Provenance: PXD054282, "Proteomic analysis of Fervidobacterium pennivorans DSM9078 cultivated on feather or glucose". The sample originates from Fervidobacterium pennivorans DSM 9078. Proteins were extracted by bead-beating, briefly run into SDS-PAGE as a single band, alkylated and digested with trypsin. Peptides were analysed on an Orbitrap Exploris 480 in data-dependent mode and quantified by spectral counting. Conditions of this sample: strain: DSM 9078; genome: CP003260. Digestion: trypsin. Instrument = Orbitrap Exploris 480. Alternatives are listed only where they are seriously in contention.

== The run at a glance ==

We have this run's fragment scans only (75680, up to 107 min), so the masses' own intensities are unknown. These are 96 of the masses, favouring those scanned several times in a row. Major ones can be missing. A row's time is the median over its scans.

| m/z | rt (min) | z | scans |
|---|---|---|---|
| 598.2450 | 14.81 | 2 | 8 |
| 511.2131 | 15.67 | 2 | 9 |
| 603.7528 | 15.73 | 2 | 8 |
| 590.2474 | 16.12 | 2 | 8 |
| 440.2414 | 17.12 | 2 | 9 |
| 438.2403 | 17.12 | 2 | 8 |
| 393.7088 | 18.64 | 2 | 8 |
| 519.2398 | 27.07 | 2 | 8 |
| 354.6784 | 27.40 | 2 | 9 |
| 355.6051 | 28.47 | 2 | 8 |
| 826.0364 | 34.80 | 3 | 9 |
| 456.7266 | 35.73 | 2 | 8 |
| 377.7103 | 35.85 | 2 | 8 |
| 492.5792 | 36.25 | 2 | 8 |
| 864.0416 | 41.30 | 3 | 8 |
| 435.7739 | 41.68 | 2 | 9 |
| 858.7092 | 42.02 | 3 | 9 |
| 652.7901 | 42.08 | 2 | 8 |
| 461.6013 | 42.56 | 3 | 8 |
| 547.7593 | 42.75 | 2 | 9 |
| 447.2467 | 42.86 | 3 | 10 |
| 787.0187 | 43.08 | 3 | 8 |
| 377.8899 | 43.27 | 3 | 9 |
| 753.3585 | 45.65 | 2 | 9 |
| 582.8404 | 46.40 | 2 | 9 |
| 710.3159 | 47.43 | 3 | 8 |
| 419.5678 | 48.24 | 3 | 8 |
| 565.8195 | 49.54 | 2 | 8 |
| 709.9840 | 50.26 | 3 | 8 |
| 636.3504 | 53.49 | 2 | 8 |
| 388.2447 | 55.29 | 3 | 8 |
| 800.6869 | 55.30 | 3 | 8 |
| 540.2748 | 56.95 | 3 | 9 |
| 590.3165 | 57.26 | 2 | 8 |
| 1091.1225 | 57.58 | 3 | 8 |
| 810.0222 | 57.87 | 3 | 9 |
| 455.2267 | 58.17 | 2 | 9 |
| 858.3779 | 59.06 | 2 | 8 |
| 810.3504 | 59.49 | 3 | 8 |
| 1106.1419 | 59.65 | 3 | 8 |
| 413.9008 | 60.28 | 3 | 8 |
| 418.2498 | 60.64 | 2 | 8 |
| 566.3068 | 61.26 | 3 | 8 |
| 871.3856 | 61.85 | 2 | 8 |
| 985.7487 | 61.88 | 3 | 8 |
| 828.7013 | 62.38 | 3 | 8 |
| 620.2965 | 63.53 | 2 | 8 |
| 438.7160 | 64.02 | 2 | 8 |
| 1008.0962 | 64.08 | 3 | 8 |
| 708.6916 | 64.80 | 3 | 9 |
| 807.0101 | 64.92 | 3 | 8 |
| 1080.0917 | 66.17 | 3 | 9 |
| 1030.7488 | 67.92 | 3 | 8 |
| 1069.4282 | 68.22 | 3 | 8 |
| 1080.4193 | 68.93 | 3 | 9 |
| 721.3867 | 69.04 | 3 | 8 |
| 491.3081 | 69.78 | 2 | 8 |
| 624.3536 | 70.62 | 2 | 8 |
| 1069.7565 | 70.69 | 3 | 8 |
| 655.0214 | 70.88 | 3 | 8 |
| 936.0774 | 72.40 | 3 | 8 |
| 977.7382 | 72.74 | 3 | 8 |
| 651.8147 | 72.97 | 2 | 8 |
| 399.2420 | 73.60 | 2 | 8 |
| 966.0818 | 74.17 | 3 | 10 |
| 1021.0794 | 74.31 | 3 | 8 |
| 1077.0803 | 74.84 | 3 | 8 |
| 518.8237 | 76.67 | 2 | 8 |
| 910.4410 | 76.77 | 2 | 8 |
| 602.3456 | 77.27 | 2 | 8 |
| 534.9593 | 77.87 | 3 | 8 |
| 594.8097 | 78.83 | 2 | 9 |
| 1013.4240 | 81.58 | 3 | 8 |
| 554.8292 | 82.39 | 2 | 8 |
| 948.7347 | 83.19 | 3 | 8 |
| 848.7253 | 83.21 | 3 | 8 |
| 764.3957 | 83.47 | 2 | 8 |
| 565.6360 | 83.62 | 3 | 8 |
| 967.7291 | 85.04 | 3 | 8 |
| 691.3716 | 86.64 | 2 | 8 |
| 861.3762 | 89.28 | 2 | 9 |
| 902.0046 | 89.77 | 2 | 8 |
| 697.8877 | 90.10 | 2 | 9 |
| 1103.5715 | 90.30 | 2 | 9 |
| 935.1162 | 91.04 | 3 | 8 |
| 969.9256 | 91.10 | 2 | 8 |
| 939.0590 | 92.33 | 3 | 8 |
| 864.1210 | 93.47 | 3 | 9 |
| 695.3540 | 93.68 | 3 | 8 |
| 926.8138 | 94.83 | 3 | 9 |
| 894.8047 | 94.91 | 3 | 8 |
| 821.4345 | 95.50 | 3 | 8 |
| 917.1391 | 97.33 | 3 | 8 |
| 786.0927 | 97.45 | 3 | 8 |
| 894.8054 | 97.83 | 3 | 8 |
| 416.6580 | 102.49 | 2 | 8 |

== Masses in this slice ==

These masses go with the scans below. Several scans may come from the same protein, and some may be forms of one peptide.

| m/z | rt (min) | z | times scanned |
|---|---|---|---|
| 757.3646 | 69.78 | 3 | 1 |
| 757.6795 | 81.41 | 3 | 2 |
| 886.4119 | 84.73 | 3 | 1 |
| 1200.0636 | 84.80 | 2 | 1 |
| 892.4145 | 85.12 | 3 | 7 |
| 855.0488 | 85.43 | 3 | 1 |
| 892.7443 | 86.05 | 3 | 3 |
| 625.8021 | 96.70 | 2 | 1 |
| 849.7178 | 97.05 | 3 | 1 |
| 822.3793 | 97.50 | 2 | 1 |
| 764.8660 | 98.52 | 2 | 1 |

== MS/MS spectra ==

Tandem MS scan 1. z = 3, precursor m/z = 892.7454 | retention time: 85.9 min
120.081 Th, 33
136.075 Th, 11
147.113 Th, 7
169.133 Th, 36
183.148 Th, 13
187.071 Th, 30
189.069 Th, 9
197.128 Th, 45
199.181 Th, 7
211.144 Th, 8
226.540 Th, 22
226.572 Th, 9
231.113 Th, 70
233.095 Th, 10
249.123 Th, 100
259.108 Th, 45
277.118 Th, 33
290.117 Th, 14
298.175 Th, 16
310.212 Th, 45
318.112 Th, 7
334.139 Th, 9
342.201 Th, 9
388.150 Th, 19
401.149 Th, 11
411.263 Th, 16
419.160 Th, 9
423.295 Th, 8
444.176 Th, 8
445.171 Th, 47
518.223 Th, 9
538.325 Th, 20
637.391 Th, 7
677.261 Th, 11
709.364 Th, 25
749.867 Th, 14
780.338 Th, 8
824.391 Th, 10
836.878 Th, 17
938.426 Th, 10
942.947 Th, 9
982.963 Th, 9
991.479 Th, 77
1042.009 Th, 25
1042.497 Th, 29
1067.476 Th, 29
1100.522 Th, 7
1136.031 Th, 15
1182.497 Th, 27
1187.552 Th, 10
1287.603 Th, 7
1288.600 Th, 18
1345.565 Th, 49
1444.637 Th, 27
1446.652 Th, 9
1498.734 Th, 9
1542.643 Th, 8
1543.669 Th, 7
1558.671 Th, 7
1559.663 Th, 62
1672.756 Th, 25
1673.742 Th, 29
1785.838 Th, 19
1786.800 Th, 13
Shortlist:
1. EFEGMTPVLIDVYDQ(deam)NDNRYEK (0.85)
2. EFEGMTPVLIDVYDQN(deam)DNRYEK (0.10)
Protein: Uncharacterized protein (Ferpe_1343, H9UD27)
Interpreted peaks (best match): immonium F (120.081); immonium Y (136.075); y1 (147.113); int PV-CO (169.133); int EG (187.071); int GM (189.069); int PV (197.128); int MT (233.095); a2 (249.123); b2-H2O (259.108); b2 (277.118); int GMT (290.117); int TPV (298.175); int PVL (310.212); int EGM (318.112); int FEG (334.139); int LID (342.201); b3-H2O (388.150); int TPVL (411.263); int EGMT (419.160); int PVLI (423.295); b4-H2O (445.171); int PVLID (538.325); int PVLIDV (637.391); b6-H2O (677.261); y5 (709.364); y12++ (780.338); y6 (824.391); y13++ (836.878); y7 (938.426); y15++ (942.947); y16-NH3++ (982.963); y16++ (991.479); y17++ (1042.009); y8 (1067.476); y19++ (1136.031); y9 (1182.497); y10 (1345.565); y11 (1444.637); y12-NH3 (1542.643); y12 (1559.663); y13 (1672.756); y14 (1785.838)

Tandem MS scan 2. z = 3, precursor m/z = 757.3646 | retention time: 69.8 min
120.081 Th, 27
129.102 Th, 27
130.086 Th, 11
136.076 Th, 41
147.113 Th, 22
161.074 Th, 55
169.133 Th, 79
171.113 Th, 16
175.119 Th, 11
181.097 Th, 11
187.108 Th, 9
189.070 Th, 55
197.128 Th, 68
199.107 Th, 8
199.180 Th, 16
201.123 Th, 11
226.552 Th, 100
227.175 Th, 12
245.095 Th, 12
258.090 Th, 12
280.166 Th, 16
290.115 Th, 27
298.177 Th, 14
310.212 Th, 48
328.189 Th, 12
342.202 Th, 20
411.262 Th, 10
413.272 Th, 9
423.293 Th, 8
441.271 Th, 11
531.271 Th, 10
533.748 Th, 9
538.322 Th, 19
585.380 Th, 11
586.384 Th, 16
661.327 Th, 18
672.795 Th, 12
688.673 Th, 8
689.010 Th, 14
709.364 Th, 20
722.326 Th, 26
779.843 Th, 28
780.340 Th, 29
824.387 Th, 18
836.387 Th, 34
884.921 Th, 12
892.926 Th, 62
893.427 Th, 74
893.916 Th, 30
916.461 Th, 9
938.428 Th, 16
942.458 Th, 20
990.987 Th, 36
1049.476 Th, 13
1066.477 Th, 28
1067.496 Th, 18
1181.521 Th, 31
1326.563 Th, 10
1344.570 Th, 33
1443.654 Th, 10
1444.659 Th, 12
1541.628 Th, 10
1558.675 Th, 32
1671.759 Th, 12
Relative to scan 1, this peptide measures about 406.14 Da lighter. Shared peaks include that scan's y1, y5, y6 and y7.
Shortlist:
1. GMTPVLIDVYDQNDNRYEK (0.99)
Protein: Uncharacterized protein (Ferpe_1343, H9UD27)
Interpreted peaks: y1-H2O (129.102); y1-NH3 (130.086); immonium Y (136.076); y1 (147.113); a2 (161.074); int PV-CO (169.133); int TP-CO (171.113); int TP-H2O (181.097); b2 (189.070); int PV (197.128); int TP (199.107); int LI-CO (199.180); int LI (227.175); int TPV-H2O (280.166); b3 (290.115); int TPV (298.177); int PVL (310.212); int IDV (328.189); int LID (342.202); int TPVL (411.262); int PVLI (423.293); int VLID (441.271); y8++ (533.748); int PVLID (538.322); y10++ (672.795); y5 (709.364); y11++ (722.326); y12++ (779.843); y12++ M+1 (780.340); y6 (824.387); y13++ (836.387); y14++ (892.926); y14++ M+1 (893.427); y7 (938.428); y15++ (942.458); y16++ (990.987); y8-NH3 (1049.476); y8 (1066.477); y9 (1181.521); y10-H2O (1326.563); y10 (1344.570); y11 (1443.654); y11 M+1 (1444.659); y12-NH3 (1541.628); y12 (1558.675); y13 (1671.759)

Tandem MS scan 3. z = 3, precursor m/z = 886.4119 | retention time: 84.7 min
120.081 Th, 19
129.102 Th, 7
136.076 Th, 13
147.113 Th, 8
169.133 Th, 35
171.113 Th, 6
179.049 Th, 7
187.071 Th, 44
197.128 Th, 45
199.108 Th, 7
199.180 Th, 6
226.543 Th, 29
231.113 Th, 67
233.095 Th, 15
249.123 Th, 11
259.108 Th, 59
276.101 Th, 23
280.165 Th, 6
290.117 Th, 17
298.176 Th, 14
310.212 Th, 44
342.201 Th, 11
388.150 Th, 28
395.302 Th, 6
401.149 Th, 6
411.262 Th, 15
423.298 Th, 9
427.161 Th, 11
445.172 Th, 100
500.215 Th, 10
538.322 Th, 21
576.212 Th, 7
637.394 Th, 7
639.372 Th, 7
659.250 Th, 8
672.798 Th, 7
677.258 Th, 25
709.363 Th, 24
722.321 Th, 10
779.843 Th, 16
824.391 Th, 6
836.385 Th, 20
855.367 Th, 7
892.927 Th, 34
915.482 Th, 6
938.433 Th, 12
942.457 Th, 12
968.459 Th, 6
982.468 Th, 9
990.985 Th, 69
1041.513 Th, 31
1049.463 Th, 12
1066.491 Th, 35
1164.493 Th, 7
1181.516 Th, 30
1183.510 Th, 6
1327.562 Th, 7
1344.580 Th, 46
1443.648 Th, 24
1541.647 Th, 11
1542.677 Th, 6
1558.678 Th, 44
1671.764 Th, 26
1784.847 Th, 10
Shortlist:
1. EFE(-h2o)GMTPVLIDVYDQNDNRYEK (0.45)
2. E(-h2o)FEGMTPVLIDVYDQNDNRYEK (0.40)
Protein: Uncharacterized protein (Ferpe_1343, H9UD27)
Interpreted peaks (best match): immonium F (120.081); y1-H2O (129.102); immonium Y (136.076); y1 (147.113); int PV-CO (169.133); int TP-CO (171.113); int PV (197.128); int TP (199.108); int MT (233.095); a2 (249.123); b2-H2O (259.108); int TPV-H2O (280.165); int GMT (290.117); int TPV (298.176); int PVL (310.212); int LID (342.201); b3 (388.150); int E(-h2o)GMT (401.149); int TPVL (411.262); int PVLI (423.298); b4-H2O (427.161); b4 (445.172); int PVLID (538.322); b5 (576.212); int PVLIDV (637.394); b6-H2O (659.250); y10++ (672.798); b6 (677.258); y5 (709.363); y12++ (779.843); y6 (824.391); y13++ (836.385); b8-H2O (855.367); y14++ (892.927); y7 (938.433); y15++ (942.457); b9-H2O (968.459); y16-NH3++ (982.468); y16++ (990.985); y17++ (1041.513); y8-NH3 (1049.463); y8 (1066.491); y9-NH3 (1164.493); y9 (1181.516); y10-NH3 (1327.562); y10 (1344.580); y11 (1443.648); y12-NH3 (1541.647); y12 (1558.678); y13 (1671.764); y14 (1784.847)

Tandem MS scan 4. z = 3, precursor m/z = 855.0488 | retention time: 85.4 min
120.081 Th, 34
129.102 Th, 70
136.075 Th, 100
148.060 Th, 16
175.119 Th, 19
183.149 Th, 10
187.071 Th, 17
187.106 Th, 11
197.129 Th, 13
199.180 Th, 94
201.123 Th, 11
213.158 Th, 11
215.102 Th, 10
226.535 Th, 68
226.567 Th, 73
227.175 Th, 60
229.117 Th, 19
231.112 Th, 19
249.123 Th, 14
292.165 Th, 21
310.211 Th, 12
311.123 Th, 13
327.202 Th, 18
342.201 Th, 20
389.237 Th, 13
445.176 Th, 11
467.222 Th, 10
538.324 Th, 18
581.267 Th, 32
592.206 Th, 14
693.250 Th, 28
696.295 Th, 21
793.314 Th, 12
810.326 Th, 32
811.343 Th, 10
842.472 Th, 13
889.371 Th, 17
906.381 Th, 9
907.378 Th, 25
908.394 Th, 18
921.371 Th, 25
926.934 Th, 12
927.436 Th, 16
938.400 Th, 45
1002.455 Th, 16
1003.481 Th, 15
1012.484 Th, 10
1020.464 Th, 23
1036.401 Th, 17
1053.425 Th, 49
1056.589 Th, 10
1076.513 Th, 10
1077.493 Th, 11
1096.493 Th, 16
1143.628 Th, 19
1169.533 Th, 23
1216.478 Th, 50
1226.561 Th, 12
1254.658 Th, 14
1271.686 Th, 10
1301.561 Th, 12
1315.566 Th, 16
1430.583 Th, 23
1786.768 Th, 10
Shortlist:
1. EFEGM(ox)TPVLIDVYDQNDNRYE (0.99)
Protein: Uncharacterized protein (Ferpe_1343, H9UD27)
Interpreted peaks: immonium F (120.081); immonium Y (136.075); y1 (148.060); int EG (187.071); int DV-CO (187.106); int PV (197.129); int LI-CO (199.180); int ID-CO (201.123); int VL (213.158); int DV (215.102); int LI (227.175); int ID (229.117); a2 (249.123); int PVL (310.211); y2 (311.123); int LID (342.201); b4-H2O (445.176); y3 (467.222); int PVLID (538.324); y4 (581.267); b5-H2O (592.206); b6-H2O (693.250); y5 (696.295); y6-NH3 (793.314); y6 (810.326); b8-H2O (889.371); b8 (907.378); y7-NH3 (921.371); y15++ (926.934); y15++ M+1 (927.436); y7 (938.400); b9-H2O (1002.455); b9 (1020.464); y8-NH3 (1036.401); y8 (1053.425); y9 (1216.478); y10 (1315.566); y11 (1430.583)

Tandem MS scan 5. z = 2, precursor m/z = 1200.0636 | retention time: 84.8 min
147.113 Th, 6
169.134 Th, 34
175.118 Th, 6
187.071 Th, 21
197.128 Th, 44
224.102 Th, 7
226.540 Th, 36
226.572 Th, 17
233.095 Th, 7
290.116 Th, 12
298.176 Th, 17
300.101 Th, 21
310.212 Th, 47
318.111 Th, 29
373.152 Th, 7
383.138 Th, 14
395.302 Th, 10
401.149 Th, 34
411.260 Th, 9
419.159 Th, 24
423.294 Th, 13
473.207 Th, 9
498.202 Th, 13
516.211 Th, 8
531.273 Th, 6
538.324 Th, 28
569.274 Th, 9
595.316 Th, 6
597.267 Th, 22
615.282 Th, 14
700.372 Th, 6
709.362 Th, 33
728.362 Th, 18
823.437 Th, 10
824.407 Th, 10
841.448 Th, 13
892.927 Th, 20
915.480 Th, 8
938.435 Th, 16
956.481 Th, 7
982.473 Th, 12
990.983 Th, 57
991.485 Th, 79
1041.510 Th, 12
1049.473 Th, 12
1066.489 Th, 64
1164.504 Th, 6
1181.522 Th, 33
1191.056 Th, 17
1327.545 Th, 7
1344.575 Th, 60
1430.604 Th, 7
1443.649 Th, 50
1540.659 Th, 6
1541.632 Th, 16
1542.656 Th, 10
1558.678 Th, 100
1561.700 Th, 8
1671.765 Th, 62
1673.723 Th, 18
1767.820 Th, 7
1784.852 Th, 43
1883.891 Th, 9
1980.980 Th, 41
Against scan 2, this peptide measures about 129.04 Da heavier. Recurring here: that scan's y8, y9, y10, y11, y12, y13, y14++ and y16++. Shifted by that mass: that scan's b2 to 318.111 (b3 here), b3 to 419.159 (b4 here).
Shortlist:
1. EGMTPVLIDVYDQNDNRYEK (0.99)
Protein: Uncharacterized protein (Ferpe_1343, H9UD27)
Interpreted peaks: y1 (147.113); int PV-CO (169.134); b2 (187.071); int PV (197.128); int MT (233.095); a3 (290.116); int TPV (298.176); b3-H2O (300.101); int PVL (310.212); b3 (318.111); b4-H2O (401.149); int TPVL (411.260); b4 (419.159); int PVLI (423.294); b5-H2O (498.202); b5 (516.211); int PVLID (538.324); y4 (595.316); b6-H2O (597.267); b6 (615.282); a7 (700.372); y5 (709.362); b7 (728.362); b8-H2O (823.437); b8 (841.448); y14++ (892.927); y7 (938.435); b9 (956.481); y16-NH3++ (982.473); y16++ (990.983); y16++ M+1 (991.485); y17++ (1041.510); y8-NH3 (1049.473); y8 (1066.489); y9-NH3 (1164.504); y9 (1181.522); parent-H2O++ (1191.056); y10-NH3 (1327.545); y10 (1344.575); y11 (1443.649); y12-H2O (1540.659); y12-NH3 (1541.632); y12 (1558.678); y13 (1671.765); b15-NH3 (1673.723); y14-NH3 (1767.820); y14 (1784.852); y15 (1883.891); y16 (1980.980)

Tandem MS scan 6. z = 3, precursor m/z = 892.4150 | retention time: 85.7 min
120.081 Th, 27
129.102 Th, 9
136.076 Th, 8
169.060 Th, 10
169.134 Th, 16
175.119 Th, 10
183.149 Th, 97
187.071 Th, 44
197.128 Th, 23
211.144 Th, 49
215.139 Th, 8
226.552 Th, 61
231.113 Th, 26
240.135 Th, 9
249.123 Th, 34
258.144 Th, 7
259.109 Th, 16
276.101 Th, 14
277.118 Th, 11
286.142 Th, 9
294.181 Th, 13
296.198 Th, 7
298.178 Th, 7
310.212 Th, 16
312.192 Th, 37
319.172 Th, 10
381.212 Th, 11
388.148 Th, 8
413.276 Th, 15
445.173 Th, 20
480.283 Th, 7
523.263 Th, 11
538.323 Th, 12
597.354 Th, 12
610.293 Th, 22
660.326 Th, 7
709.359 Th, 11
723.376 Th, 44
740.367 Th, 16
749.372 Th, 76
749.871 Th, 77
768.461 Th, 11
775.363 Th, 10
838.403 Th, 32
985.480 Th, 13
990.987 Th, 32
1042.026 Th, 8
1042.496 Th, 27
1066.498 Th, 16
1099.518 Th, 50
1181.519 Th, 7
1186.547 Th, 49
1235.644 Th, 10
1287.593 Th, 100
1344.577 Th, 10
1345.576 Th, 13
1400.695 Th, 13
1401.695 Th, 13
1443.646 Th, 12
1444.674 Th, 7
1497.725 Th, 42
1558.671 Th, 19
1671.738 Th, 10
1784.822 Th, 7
Relative to scan 1, the neutral mass is about 0.99 Da lighter. The peaks in common include scan 1's b2 and y5. Moved by the same mass: scan 1's y8 to 1066.498, y9 to 1181.519, y10 to 1344.577, y11 to 1443.646, y12 to 1558.671.
Shortlist:
1. EFEGMTPVLIDVYDQNDNRYEK (0.90)
Protein: Uncharacterized protein (Ferpe_1343, H9UD27)
Interpreted peaks: immonium F (120.081); y1-H2O (129.102); immonium Y (136.076); a2 (249.123); y2-H2O (258.144); b2-H2O (259.109); b2 (277.118); b3-H2O (388.148); b4-H2O (445.173); y5 (709.359); y16++ (990.987); y8 (1066.498); y9 (1181.519); y10 (1344.577); y10 M+1 (1345.576); y11 (1443.646); y12 (1558.671); y13 (1671.738); y14 (1784.822)

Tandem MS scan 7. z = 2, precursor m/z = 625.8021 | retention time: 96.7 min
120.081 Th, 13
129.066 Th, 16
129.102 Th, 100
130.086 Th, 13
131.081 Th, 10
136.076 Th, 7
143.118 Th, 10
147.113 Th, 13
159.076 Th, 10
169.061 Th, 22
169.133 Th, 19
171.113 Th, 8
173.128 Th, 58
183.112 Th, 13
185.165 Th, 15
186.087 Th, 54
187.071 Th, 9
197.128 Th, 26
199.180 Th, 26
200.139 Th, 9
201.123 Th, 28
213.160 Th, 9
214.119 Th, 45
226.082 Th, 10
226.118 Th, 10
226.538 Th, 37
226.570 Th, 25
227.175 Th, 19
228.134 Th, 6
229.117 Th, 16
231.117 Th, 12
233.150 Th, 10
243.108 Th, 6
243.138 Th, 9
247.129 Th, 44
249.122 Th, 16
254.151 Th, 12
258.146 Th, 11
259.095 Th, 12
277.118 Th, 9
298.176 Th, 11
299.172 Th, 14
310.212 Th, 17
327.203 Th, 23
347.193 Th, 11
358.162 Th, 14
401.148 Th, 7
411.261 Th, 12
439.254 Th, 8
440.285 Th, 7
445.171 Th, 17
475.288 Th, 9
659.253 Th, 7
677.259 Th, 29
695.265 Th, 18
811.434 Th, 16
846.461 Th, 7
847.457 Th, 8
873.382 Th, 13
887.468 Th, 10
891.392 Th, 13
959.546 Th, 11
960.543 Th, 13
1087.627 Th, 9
Shortlist:
1. EFEGMTPVLID (0.80)
Protein: Uncharacterized protein (Ferpe_1343, H9UD27), if the peptide is right
Interpreted peaks: immonium F (120.081); y2-H2O (229.117); y2 (247.129); a2 (249.122); b2 (277.118); b4-H2O (445.171); b6-H2O (677.259); b6 (695.265); b8-H2O (873.382); b8 (891.392)

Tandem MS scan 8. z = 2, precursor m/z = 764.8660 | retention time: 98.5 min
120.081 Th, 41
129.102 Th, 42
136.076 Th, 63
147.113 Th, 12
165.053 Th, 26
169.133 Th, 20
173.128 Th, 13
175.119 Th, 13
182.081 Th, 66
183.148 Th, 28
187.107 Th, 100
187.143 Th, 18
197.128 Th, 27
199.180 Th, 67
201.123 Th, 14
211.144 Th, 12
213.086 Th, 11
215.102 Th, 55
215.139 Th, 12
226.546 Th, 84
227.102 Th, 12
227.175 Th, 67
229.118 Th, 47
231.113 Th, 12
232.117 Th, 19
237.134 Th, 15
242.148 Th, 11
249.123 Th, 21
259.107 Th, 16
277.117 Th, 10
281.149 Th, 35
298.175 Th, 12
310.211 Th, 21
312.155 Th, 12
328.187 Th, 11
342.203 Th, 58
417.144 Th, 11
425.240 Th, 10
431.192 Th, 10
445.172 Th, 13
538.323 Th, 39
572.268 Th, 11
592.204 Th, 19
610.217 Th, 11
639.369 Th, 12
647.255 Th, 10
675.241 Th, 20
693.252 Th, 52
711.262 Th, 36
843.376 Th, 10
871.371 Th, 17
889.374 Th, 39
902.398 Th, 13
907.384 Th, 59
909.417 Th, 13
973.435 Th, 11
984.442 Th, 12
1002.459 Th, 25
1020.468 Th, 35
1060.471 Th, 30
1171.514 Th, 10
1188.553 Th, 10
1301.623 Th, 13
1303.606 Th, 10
Shortlist:
1. EFEGM(ox)TPVLIDVY (0.99)
Protein: Uncharacterized protein (Ferpe_1343, H9UD27)
Interpreted peaks: immonium F (120.081); immonium Y (136.076); y1 (182.081); a2 (249.123); b2-H2O (259.107); b2 (277.117); y2 (281.149); int TPV (298.175); int PVL (310.211); int IDV (328.187); int LID (342.203); b4-H2O (445.172); int PVLID (538.323); b5-H2O (592.204); b5 (610.217); b6-H2O (693.252); b6 (711.262); b8-H2O (889.374); b8 (907.384); b9-H2O (1002.459); b9 (1020.468)

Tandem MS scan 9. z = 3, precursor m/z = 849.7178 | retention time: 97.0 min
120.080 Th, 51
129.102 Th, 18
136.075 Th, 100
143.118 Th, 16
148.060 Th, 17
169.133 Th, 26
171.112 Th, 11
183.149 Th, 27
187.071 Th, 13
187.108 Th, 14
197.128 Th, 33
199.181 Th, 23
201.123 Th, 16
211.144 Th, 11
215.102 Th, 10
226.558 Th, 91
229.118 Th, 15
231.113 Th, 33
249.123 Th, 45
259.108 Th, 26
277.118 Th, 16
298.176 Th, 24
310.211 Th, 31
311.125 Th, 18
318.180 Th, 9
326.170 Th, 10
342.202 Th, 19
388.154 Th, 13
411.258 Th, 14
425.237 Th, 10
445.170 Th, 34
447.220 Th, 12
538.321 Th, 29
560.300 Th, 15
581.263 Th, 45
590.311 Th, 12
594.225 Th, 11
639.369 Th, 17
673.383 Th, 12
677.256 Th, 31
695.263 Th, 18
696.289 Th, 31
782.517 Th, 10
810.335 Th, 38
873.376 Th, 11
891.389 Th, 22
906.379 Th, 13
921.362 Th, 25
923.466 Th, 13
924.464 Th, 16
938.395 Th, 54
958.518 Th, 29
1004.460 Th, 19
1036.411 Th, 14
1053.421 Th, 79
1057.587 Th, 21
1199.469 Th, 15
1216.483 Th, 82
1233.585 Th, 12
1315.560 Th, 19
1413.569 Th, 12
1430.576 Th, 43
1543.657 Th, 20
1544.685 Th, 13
Relative to scan 4, this peptide measures about 15.99 Da lighter. The peaks in common include that scan's y4, y5, y6, y7, y8, y9, y10 and y11. Shifted by that mass: that scan's b8 to 891.389, b9 to 1004.460.
Shortlist:
1. EFEGMTPVLIDVYDQNDNRYE (0.99)
Protein: Uncharacterized protein (Ferpe_1343, H9UD27)
Interpreted peaks: immonium F (120.080); immonium Y (136.075); y1 (148.060); int PV-CO (169.133); int EG (187.071); int DV-CO (187.108); int PV (197.128); int ID-CO (201.123); int DV (215.102); int ID (229.118); a2 (249.123); b2-H2O (259.108); b2 (277.118); int TPV (298.176); int PVL (310.211); y2 (311.125); int LID (342.202); b3-H2O (388.154); int TPVL (411.258); b4-H2O (445.170); int PVLID (538.321); y4 (581.263); b5 (594.225); b6-H2O (677.256); b6 (695.263); y5 (696.289); y6 (810.335); b8-H2O (873.376); b8 (891.389); y7-NH3 (921.362); y7 (938.395); b9 (1004.460); y8 (1053.421); y9-NH3 (1199.469); y9 (1216.483); y10 (1315.560); y11-NH3 (1413.569); y11 (1430.576); y12 (1543.657)

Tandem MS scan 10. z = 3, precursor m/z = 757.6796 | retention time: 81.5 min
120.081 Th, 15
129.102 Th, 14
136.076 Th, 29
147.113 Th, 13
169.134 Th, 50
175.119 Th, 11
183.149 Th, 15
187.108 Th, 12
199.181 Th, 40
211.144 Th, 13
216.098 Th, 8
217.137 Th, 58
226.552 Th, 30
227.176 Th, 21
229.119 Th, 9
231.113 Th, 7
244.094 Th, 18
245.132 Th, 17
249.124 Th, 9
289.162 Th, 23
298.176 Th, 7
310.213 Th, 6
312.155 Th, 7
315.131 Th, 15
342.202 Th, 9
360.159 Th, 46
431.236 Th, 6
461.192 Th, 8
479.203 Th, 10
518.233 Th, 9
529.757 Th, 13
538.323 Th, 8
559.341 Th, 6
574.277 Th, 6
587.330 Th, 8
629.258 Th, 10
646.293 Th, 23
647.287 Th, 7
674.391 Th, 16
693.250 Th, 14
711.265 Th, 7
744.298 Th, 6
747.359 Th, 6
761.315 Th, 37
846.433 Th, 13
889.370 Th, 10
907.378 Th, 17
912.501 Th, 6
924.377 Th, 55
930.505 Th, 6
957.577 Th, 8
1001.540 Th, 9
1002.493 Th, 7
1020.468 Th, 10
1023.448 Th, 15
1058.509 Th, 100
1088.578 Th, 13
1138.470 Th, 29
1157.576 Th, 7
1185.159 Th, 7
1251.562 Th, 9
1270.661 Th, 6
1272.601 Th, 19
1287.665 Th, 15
Against scan 4, the neutral mass is about 292.11 Da lighter. Shared peaks include scan 4's b8 and b9. Moved by the same mass: scan 4's y3 to 175.119 (y1 here), y4 to 289.162 (y2 here), y7 to 646.293 (y5 here), y8 to 761.315 (y6 here), y9 to 924.377 (y7 here).
Shortlist:
1. EFEGM(ox)TPVLIDVYDQNDNR (0.99)
Protein: Uncharacterized protein (Ferpe_1343, H9UD27)
Interpreted peaks: immonium F (120.081); immonium Y (136.076); y1 (175.119); a2 (249.124); y2 (289.162); int TPV (298.176); int PVL (310.213); y5-NH3++ (315.131); int LID (342.202); y4 (518.233); int PVLID (538.323); y5-NH3 (629.258); y5 (646.293); b6-H2O (693.250); b6 (711.265); y6-NH3 (744.298); y6 (761.315); b8-H2O (889.370); b8 (907.378); y7 (924.377); b9 (1020.468); y8 (1023.448); y9 (1138.470); y10 (1251.562)

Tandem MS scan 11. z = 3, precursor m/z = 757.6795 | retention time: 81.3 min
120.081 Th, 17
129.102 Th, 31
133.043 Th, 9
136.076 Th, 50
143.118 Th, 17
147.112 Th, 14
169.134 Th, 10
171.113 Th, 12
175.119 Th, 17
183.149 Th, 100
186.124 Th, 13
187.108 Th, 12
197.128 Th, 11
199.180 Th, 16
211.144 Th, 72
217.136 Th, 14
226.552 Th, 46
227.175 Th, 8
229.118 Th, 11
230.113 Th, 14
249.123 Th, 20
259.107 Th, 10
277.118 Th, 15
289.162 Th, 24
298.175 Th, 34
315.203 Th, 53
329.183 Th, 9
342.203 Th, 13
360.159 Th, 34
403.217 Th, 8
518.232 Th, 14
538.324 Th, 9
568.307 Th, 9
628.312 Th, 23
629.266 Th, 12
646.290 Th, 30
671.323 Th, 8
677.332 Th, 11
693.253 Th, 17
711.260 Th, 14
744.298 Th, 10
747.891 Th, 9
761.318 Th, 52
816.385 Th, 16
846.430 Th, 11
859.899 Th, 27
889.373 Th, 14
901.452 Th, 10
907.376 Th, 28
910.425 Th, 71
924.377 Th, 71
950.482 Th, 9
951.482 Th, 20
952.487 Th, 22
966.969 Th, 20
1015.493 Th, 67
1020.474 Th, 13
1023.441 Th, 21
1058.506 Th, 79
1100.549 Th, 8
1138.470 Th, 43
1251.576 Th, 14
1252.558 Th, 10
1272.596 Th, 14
Same precursor as scan 10 and at about the same time. Recurring here: that scan's y2, y4, y5, y6, y7, y8, y9 and y10.
Shortlist:
1. EFEGM(ox)TPVLIDVYDQNDNR (0.99)
Protein: Uncharacterized protein (Ferpe_1343, H9UD27)
Interpreted peaks: immonium F (120.081); immonium Y (136.076); y1 (175.119); a2 (249.123); b2-H2O (259.107); b2 (277.118); y2 (289.162); int TPV (298.175); int LID (342.203); y4 (518.232); int PVLID (538.324); y5-NH3 (629.266); y5 (646.290); b6-H2O (693.253); b6 (711.260); y6-NH3 (744.298); y6 (761.318); b8-H2O (889.373); b8 (907.376); y7 (924.377); b9 (1020.474); y8 (1023.441); y9 (1138.470); y10 (1251.576)

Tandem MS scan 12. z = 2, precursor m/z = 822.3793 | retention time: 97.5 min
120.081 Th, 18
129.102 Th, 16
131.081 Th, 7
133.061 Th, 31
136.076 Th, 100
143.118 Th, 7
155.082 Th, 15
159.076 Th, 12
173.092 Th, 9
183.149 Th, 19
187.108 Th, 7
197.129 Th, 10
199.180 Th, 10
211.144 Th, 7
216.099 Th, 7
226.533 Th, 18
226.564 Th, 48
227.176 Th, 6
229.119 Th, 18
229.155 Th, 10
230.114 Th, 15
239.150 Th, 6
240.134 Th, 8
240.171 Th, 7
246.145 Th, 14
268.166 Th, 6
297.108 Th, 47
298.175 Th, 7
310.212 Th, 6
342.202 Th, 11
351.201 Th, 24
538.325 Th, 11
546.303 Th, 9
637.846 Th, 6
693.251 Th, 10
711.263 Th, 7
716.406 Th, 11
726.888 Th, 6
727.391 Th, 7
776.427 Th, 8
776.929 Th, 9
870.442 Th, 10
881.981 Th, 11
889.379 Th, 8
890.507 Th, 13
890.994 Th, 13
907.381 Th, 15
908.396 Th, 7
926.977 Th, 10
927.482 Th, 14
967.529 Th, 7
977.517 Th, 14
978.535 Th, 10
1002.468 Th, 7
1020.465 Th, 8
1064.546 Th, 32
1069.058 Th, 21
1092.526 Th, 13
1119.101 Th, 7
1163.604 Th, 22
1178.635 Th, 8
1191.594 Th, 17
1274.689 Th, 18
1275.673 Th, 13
Against scan 8, the neutral mass is about 115.03 Da heavier. Shared peaks include that scan's b6, b8 and b9. Moved by the same mass: that scan's y1 to 297.108 (y2 here).
Shortlist:
1. EFEGM(ox)TPVLIDVYD (0.80)
Protein: Uncharacterized protein (Ferpe_1343, H9UD27), if the peptide is right
Interpreted peaks: immonium F (120.081); immonium Y (136.076); y2 (297.108); int TPV (298.175); int PVL (310.212); int LID (342.202); int PVLID (538.325); b6-H2O (693.251); b6 (711.263); b8-H2O (889.379); b8 (907.381); b9-H2O (1002.468); b9 (1020.465)

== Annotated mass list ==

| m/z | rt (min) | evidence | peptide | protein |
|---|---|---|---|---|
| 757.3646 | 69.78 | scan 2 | GMTPVLIDVYDQNDNRYEK | Uncharacterized protein (H9UD27) |
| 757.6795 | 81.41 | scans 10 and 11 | EFEGM(ox)TPVLIDVYDQNDNR | Uncharacterized protein (H9UD27) |
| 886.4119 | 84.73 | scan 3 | EFE(-h2o)GMTPVLIDVYDQNDNRYEK (site uncertain) | Uncharacterized protein (H9UD27) |
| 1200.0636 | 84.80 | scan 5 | EGMTPVLIDVYDQNDNRYEK | Uncharacterized protein (H9UD27) |
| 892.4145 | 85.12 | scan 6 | EFEGMTPVLIDVYDQNDNRYEK | Uncharacterized protein (H9UD27) |
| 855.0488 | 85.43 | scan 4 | EFEGM(ox)TPVLIDVYDQNDNRYE | Uncharacterized protein (H9UD27) |
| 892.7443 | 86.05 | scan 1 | EFEGMTPVLIDVYDQ(deam)NDNRYEK (site uncertain) | Uncharacterized protein (H9UD27) |
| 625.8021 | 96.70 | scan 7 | EFEGMTPVLID (uncertain) | Uncharacterized protein (H9UD27), if the peptide is right |
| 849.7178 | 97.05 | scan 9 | EFEGMTPVLIDVYDQNDNRYE | Uncharacterized protein (H9UD27) |
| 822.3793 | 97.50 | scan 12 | EFEGM(ox)TPVLIDVYD (uncertain) | Uncharacterized protein (H9UD27), if the peptide is right |
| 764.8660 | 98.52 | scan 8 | EFEGM(ox)TPVLIDVY | Uncharacterized protein (H9UD27) |

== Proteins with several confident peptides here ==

- Scans 1, 2, 3, 4, 5, 6, 8, 9, 10 and 11: 6 peptides of Uncharacterized protein (Ferpe_1343, H9UD27). These scans cover residues 479-500 of its 804 residues. Scans 7 and 12 may belong here too.